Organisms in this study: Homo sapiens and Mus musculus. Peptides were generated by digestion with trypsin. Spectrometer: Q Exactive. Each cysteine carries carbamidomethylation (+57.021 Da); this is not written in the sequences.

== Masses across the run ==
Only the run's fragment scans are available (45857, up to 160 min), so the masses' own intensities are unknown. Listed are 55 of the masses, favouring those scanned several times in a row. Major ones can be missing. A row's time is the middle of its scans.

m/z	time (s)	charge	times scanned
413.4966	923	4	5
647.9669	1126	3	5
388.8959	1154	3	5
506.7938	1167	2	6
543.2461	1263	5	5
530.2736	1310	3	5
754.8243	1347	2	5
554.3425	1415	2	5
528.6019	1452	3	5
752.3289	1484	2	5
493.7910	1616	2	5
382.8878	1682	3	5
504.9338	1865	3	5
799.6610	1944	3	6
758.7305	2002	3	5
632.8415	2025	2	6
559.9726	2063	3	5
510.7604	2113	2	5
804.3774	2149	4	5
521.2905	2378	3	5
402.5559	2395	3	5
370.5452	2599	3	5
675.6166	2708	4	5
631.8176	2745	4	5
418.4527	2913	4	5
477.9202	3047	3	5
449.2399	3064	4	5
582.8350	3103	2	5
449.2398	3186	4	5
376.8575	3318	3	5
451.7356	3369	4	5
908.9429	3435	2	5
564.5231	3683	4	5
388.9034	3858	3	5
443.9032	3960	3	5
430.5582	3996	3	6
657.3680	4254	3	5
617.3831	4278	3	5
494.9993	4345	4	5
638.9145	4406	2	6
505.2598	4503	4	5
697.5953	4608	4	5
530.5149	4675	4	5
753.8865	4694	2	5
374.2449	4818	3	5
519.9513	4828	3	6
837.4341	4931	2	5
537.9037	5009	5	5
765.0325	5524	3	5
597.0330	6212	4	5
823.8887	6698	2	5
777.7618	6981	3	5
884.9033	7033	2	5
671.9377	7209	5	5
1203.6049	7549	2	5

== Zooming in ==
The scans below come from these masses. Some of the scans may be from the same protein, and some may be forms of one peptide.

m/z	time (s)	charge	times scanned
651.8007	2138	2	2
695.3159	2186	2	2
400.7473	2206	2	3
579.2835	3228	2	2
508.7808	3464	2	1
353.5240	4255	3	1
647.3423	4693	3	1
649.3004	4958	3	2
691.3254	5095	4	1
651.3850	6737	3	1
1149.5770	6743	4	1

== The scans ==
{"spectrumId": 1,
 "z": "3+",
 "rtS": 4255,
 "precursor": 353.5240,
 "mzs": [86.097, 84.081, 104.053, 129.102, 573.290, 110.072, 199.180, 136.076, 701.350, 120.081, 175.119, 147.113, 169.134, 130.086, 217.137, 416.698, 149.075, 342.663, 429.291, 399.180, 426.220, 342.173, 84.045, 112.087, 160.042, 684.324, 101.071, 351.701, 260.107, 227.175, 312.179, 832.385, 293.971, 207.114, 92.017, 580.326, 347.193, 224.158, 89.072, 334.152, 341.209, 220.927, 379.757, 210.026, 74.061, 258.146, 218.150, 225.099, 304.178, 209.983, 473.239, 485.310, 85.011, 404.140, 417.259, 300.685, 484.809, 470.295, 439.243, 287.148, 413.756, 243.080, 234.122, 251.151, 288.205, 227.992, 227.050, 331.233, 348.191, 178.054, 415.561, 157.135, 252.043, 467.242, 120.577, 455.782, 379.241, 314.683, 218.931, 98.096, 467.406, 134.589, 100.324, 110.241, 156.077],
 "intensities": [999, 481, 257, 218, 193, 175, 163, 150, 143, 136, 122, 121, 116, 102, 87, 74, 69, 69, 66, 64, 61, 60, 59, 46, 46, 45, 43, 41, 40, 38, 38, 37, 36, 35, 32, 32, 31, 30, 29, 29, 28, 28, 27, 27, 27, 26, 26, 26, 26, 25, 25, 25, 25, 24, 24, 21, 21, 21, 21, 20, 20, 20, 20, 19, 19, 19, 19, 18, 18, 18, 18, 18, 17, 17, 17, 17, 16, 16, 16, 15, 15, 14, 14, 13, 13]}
Suggested sequence: LLMQFNHR - 0.99
Peak identities:
m/z 175.119: y1+
m/z 312.179: y2+
m/z 426.220: y3+
m/z 573.290: y4+
m/z 287.148: y4++
m/z 701.350: y5+
m/z 832.385: y6+
m/z 416.698: y6++
m/z 473.239: y7++
m/z 227.175: b2+
m/z 684.324: y5-NH3+
m/z 342.663: y5-NH3++
m/z 199.180: a2+
m/z 260.107: int(MQ)
m/z 399.180: int(FNH)
m/z 84.045: imm. Q-NH3
m/z 86.097: imm. L/I
m/z 101.071: imm. Q
m/z 104.053: imm. M
m/z 110.072: imm. H
m/z 112.087: imm. R-NH3
m/z 120.081: imm. F

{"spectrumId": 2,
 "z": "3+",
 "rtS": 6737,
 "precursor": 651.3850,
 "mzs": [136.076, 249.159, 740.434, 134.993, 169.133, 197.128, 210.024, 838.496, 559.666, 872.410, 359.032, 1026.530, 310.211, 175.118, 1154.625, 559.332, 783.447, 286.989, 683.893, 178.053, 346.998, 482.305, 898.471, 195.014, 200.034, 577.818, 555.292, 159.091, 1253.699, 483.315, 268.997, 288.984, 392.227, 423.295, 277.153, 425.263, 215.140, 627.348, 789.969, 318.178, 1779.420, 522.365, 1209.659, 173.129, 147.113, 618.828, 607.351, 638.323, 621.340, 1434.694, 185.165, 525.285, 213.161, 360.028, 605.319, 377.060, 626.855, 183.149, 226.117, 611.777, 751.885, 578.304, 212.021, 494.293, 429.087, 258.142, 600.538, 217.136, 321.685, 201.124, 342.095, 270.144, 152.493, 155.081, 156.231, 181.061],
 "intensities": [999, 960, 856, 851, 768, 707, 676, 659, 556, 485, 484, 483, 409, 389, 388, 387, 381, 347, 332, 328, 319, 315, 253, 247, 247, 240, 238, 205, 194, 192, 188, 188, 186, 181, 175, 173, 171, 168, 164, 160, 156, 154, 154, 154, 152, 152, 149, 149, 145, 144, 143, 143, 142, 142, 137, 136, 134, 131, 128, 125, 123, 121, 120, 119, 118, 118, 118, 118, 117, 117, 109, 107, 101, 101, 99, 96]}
Suggested sequence: LYPVLLVKQDGSTIHIR - 0.99
Peak identities:
m/z 175.118: y1+
m/z 425.263: y3+
m/z 783.447: y7+
m/z 392.227: y7++
m/z 898.471: y8+
m/z 1026.530: y9+
m/z 1154.625: y10+
m/z 577.818: y10++
m/z 1253.699: y11+
m/z 627.348: y11++
m/z 683.893: y12++
m/z 740.434: y13++
m/z 789.969: y14++
m/z 838.496: y15++
m/z 559.332: y15+++
m/z 277.153: b2+
m/z 249.159: a2+
m/z 310.211: int(PVL)
m/z 423.295: int(PVLL)
m/z 522.365: int(PVLLV)
m/z 136.076: imm. Y
m/z 559.666: y15+++ isotope

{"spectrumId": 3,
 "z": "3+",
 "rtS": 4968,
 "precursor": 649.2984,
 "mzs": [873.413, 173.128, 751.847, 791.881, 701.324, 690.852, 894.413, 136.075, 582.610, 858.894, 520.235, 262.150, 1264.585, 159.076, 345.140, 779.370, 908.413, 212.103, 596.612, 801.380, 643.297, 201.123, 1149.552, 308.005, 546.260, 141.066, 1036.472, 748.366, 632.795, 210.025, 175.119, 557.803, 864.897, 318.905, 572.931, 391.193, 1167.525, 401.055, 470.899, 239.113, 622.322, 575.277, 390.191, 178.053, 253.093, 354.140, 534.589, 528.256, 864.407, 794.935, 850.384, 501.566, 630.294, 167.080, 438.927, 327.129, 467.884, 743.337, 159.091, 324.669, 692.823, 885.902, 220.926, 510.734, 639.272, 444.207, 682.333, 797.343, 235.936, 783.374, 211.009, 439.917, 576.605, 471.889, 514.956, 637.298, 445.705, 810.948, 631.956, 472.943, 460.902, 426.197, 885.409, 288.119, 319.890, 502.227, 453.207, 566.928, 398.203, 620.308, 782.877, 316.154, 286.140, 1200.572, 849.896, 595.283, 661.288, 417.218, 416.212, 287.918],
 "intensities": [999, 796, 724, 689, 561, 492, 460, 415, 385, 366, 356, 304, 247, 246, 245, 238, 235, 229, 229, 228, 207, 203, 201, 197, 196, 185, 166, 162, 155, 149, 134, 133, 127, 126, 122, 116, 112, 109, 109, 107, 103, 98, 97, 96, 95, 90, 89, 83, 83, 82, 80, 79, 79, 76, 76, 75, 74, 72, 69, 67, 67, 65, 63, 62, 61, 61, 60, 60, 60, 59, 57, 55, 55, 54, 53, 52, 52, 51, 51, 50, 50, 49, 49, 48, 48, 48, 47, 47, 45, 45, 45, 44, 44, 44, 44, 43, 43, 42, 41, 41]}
Suggested sequence: GTADVTHDLQEMKEESR - 0.90
Peak identities:
m/z 175.119: y1+
m/z 262.150: y2+
m/z 391.193: y3+
m/z 520.235: y4+
m/z 324.669: y5++
m/z 779.370: y6+
m/z 390.191: y6++
m/z 908.413: y7+
m/z 1036.472: y8+
m/z 1149.552: y9+
m/z 575.277: y9++
m/z 1264.585: y10+
m/z 632.795: y10++
m/z 701.324: y11++
m/z 751.847: y12++
m/z 801.380: y13++
m/z 858.894: y14++
m/z 572.931: y14+++
m/z 894.413: y15++
m/z 596.612: y15+++
m/z 630.294: y16+++
m/z 159.076: b2+
m/z 345.140: b4+
m/z 444.207: b5+
m/z 797.343: b8+
m/z 1167.525: b11+
m/z 502.227: y4-H2O+
m/z 316.154: y5-NH3++
m/z 445.705: y7-H2O++
m/z 743.337: y12-NH3++
m/z 849.896: y14-H2O++
m/z 850.384: y14-NH3++
m/z 885.409: y15-H2O++
m/z 885.902: y15-NH3++
m/z 141.066: b2-H2O+
m/z 212.103: b3-H2O+
m/z 327.129: b4-H2O+
m/z 426.197: b5-H2O+
m/z 510.734: b10-H2O++
m/z 416.212: a5+
m/z 643.297: precursor-H2O+++
m/z 173.128: int(VT-CO)
m/z 201.123: int(VT)
m/z 239.113: int(TH)
m/z 253.093: int(HD)
m/z 286.140: int(ADV)
m/z 288.119: int(TAD)
m/z 354.140: int(THD)
m/z 453.207: int(DVTH)

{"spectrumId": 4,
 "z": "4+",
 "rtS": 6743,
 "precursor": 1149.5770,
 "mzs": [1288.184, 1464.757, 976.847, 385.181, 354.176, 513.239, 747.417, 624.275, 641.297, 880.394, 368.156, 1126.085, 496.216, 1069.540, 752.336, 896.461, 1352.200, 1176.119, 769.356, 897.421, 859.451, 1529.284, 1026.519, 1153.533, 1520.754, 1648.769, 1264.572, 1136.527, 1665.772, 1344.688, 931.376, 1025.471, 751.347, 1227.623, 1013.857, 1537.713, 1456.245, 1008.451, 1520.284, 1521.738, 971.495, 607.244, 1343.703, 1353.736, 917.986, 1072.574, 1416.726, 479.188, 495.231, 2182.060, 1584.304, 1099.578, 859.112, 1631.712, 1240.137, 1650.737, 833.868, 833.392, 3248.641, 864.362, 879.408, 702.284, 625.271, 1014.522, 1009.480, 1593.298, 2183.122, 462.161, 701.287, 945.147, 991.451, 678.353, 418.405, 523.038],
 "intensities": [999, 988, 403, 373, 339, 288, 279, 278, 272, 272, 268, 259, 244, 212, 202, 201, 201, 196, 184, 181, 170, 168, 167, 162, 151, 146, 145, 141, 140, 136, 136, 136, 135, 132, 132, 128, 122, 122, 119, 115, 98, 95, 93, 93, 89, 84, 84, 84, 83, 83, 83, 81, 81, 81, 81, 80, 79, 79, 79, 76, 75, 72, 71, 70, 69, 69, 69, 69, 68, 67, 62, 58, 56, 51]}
Suggested sequence: QQQQQQQQQQQQQPQQPQVLSSEGGQLRHNPLDIQMLSR picked at isotope +2 - 0.85
Peak identities:
m/z 747.417: y6+
m/z 1072.574: y9+
m/z 917.986: y16++
m/z 1069.540: y19++
m/z 1126.085: y20++
m/z 1288.184: y23++
m/z 859.112: y23+++
m/z 1352.200: y24++
m/z 1464.757: y26++
m/z 976.847: y26+++
m/z 385.181: b3+
m/z 513.239: b4+
m/z 641.297: b5+
m/z 769.356: b6+
m/z 897.421: b7+
m/z 1025.471: b8+
m/z 1153.533: b9+
m/z 1537.713: b12+
m/z 1665.772: b13+
m/z 1343.703: y24-NH3++
m/z 1456.245: y26-NH3++
m/z 1520.284: y27-NH3++
m/z 1584.304: y28-NH3++
m/z 368.156: b3-NH3+
m/z 495.231: b4-H2O+
m/z 496.216: b4-NH3+
m/z 624.275: b5-NH3+
m/z 751.347: b6-H2O+
m/z 752.336: b6-NH3+
m/z 879.408: b7-H2O+
m/z 880.394: b7-NH3+
m/z 1008.451: b8-NH3+
m/z 1264.572: b10-NH3+
m/z 354.176: int(QQP)
m/z 678.353: int(PQQPQV)
m/z 859.451: y23+++ isotope

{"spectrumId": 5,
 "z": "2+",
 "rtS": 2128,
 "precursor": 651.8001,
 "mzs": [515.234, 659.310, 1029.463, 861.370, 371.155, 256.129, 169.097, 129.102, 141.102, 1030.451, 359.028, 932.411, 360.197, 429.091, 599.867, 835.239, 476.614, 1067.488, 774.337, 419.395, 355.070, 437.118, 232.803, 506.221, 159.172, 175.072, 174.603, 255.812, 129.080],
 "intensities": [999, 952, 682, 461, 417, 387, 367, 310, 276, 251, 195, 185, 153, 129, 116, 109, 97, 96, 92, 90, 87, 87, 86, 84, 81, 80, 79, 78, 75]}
Suggested sequence: SSVPASDPSDGQR - 0.99
Peak identities:
m/z 360.197: y3+
m/z 659.310: y6+
m/z 774.337: y7+
m/z 861.370: y8+
m/z 932.411: y9+
m/z 1029.463: y10+
m/z 515.234: y10++
m/z 175.072: b2+
m/z 256.129: b3-H2O+
m/z 141.102: int(PA-CO)
m/z 169.097: int(PA)
m/z 371.155: int(PASD)

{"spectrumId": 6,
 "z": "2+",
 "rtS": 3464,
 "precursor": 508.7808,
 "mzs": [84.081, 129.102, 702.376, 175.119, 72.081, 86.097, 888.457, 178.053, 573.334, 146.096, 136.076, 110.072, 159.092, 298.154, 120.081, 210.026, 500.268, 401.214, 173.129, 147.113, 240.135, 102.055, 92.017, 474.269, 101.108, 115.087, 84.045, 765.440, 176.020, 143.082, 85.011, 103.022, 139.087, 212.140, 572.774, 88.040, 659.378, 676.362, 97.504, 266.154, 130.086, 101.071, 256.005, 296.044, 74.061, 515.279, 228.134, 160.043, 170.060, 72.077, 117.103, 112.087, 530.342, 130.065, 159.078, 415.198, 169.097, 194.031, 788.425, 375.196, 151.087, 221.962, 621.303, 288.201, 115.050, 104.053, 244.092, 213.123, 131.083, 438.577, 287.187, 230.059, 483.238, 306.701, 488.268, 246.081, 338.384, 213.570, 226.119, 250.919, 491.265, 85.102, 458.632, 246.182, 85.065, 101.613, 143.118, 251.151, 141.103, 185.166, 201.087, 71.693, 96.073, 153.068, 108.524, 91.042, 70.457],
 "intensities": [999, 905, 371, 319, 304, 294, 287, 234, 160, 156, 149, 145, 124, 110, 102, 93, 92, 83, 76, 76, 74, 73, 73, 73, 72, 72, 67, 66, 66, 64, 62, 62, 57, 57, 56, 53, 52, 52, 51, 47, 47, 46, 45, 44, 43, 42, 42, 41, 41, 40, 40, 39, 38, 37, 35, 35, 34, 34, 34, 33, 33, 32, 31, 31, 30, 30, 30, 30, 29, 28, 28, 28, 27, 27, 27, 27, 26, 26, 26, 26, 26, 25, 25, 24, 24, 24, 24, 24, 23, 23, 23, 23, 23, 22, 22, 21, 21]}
Suggested sequence: KWEVVAER - 0.99
Peak identities:
m/z 175.119: y1+
m/z 375.196: y3+
m/z 474.269: y4+
m/z 573.334: y5+
m/z 702.376: y6+
m/z 888.457: y7+
m/z 298.154: b2-NH3+
m/z 101.108: a1+
m/z 287.187: a2+
m/z 500.268: precursor-NH3++
m/z 415.198: int(WEV)
m/z 72.081: imm. V
m/z 84.045: imm. E-H2O
m/z 84.081: imm. K-NH3
m/z 102.055: imm. E
m/z 112.087: imm. R-NH3
m/z 159.092: imm. W

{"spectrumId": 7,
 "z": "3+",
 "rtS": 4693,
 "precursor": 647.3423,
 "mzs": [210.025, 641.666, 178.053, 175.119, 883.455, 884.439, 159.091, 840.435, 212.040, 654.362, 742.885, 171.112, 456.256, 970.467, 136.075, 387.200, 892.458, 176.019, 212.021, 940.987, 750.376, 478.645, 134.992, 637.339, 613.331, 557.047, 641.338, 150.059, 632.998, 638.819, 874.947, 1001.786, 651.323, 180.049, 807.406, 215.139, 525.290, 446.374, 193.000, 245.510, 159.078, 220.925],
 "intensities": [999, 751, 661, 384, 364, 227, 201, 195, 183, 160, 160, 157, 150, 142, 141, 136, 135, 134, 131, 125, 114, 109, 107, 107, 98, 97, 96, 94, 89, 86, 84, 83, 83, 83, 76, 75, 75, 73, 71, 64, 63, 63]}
Suggested sequence: RAVEPTWLTASNARPDR - 0.90
Peak identities:
m/z 175.119: y1+
m/z 387.200: y3+
m/z 742.885: y13++
m/z 807.406: y14++
m/z 892.458: y16++
m/z 456.256: b4+
m/z 654.362: b6+
m/z 840.435: b7+
m/z 883.455: b16++
m/z 525.290: y4-H2O+
m/z 970.467: y9-NH3+
m/z 874.947: b16-NH3++
m/z 641.338: precursor-H2O+++
m/z 641.666: precursor-NH3+++
m/z 159.078: int(AS)
m/z 171.112: int(AV)
m/z 215.139: int(LT)
m/z 159.091: imm. W

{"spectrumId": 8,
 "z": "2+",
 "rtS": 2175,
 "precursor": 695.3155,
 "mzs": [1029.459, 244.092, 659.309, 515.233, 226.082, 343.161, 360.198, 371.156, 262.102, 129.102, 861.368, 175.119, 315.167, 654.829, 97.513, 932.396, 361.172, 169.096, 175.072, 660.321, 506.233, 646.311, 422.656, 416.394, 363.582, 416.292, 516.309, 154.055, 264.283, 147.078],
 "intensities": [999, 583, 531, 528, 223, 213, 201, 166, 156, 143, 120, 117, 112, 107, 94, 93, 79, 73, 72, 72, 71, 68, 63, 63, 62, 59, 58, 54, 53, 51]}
Against scan 5, this peptide measures about 87.03 Da heavier. Shared peaks include scan 5's b2+, y3+, y6+, y8+, y9+, y10+ and y10++.
Suggested sequence: SSSVPASDPSDGQR - 0.99
Peak identities:
m/z 175.119: y1+
m/z 360.198: y3+
m/z 659.309: y6+
m/z 861.368: y8+
m/z 932.396: y9+
m/z 1029.459: y10+
m/z 515.233: y10++
m/z 175.072: b2+
m/z 262.102: b3+
m/z 361.172: b4+
m/z 506.233: y10-H2O++
m/z 244.092: b3-H2O+
m/z 343.161: b4-H2O+
m/z 147.078: a2+
m/z 169.096: int(PA)
m/z 371.156: int(PASD)

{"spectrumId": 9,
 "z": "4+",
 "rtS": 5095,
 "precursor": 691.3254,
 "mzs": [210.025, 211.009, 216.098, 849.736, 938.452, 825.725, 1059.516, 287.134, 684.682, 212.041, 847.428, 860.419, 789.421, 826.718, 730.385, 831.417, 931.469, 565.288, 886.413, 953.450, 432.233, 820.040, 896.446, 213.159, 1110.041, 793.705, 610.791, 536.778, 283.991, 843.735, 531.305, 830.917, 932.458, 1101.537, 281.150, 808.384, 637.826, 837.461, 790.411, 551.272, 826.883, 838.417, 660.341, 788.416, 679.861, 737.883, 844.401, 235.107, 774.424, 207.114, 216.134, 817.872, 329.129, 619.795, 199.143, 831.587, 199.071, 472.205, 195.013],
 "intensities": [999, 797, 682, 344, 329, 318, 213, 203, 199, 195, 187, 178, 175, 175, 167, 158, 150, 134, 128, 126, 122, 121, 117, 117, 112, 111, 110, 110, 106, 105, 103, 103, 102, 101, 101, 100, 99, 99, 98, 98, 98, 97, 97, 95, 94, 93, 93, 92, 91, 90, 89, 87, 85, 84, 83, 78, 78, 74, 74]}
Suggested sequence: SQAPCANKDEADLSSKQAAEEVWAR picked at isotope +1 - 0.50 or SQAPCAN[Deamidated]KDEADLSSKQAAEEVWAR - 0.30
A deamidated peptide is hard to tell from a heavier isotope of the unmodified one.
Peak identities, taking the likeliest candidate:
m/z 432.233: y3+
m/z 531.305: y4+
m/z 660.341: y5+
m/z 860.419: y7+
m/z 931.469: y8+
m/z 1059.516: y9+
m/z 637.826: y11++
m/z 737.883: y13++
m/z 830.917: y15++
m/z 825.725: y22+++
m/z 216.098: b2+
m/z 287.134: b3+
m/z 199.071: b2-NH3+
m/z 329.129: int(APC)
m/z 831.417: y15++ isotope

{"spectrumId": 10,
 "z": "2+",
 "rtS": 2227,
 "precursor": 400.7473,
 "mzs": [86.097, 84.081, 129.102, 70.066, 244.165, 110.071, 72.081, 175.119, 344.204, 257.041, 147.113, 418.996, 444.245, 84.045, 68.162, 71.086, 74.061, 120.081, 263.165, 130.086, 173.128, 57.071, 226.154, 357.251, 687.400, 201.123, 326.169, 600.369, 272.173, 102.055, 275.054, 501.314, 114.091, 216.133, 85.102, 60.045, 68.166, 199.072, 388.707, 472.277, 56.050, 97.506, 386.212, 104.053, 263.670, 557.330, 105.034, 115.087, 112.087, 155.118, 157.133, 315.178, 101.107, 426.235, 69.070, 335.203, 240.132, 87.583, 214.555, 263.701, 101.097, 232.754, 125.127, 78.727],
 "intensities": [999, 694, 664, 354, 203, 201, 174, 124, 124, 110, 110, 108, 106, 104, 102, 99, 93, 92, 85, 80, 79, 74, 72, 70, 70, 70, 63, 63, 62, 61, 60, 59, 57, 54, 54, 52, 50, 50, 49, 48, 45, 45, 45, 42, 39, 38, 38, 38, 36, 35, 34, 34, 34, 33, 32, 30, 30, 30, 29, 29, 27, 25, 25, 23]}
Suggested sequence: ISKDLPK - 0.40 or ISKLDPK - 0.30
The order of two neighbouring residues is in doubt.
Peak identities, taking the likeliest candidate:
m/z 147.113: y1+
m/z 244.165: y2+
m/z 357.251: y3+
m/z 472.277: y4+
m/z 600.369: y5+
m/z 687.400: y6+
m/z 344.204: y6++
m/z 201.123: b2+
m/z 444.245: b4+
m/z 557.330: b5+
m/z 129.102: y1-H2O+
m/z 130.086: y1-NH3+
m/z 226.154: y2-H2O+
m/z 335.203: y6-H2O++
m/z 426.235: b4-H2O+
m/z 173.128: a2+
m/z 326.169: int(DLP)
m/z 60.045: imm. S
m/z 70.066: imm. P
m/z 84.081: imm. K-NH3
m/z 86.097: imm. L/I
m/z 101.107: imm. K

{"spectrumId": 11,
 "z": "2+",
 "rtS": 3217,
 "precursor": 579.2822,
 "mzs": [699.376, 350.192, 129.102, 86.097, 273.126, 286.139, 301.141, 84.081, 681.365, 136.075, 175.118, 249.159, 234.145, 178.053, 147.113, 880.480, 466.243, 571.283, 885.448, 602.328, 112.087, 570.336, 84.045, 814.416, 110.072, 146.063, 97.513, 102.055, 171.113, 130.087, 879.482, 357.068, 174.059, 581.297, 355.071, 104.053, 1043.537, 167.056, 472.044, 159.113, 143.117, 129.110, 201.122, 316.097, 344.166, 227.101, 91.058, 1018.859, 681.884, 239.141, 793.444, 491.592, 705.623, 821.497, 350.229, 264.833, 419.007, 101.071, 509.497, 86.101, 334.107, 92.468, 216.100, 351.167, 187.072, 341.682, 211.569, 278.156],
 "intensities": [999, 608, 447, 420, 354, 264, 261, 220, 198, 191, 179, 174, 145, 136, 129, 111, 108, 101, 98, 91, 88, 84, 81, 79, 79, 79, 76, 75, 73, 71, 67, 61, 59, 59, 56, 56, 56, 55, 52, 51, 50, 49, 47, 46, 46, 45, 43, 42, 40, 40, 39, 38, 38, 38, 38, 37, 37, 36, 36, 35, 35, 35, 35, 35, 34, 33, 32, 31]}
Suggested sequence: [Acetyl]-MVADPPRDSK - 0.99
Peak identities:
m/z 147.113: y1+
m/z 234.145: y2+
m/z 602.328: y5+
m/z 699.376: y6+
m/z 350.192: y6++
m/z 814.416: y7+
m/z 885.448: y8+
m/z 174.059: b1+
m/z 273.126: b2+
m/z 344.166: b3+
m/z 129.102: y1-H2O+
m/z 130.087: y1-NH3+
m/z 681.365: y6-H2O+
m/z 341.682: y6-NH3++
m/z 146.063: a1+
m/z 286.139: int(VAD)
m/z 466.243: int(DPPR)
m/z 84.081: imm. K-NH3
m/z 104.053: imm. M
m/z 112.087: imm. R-NH3

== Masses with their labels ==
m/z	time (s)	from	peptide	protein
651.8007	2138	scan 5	SSVPASDPSDGQR	POLG
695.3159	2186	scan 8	SSSVPASDPSDGQR	POLG
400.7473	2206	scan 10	ISKDLPK (only a guess)	-
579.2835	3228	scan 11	[Acetyl]-MVADPPRDSK	SLC1A5
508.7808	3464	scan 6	KWEVVAER	POLG
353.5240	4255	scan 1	LLMQFNHR	POLG
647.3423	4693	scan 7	RAVEPTWLTASNARPDR	POLG
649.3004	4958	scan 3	GTADVTHDLQEMKEESR	SLC2A1
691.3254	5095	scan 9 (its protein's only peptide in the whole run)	SQAPCANKDEADLSSKQAAEEVWAR picked at isotope +1 (only a guess)	TMEM209, if the peptide is right (rests on one peptide)
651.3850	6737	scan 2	LYPVLLVKQDGSTIHIR	MRPL55
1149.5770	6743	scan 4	QQQQQQQQQQQQQPQQPQVLSSEGGQLRHNPLDIQMLSR picked at isotope +2	POLG

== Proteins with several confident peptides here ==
- Scans 1, 4, 5, 6, 7 and 8: 6 peptides of DNA polymerase subunit gamma-1 (POLG, P54098). These scans cover residues 27-40, 43-81, 853-869, 965-972 and 1040-1047 of its 1239 residues.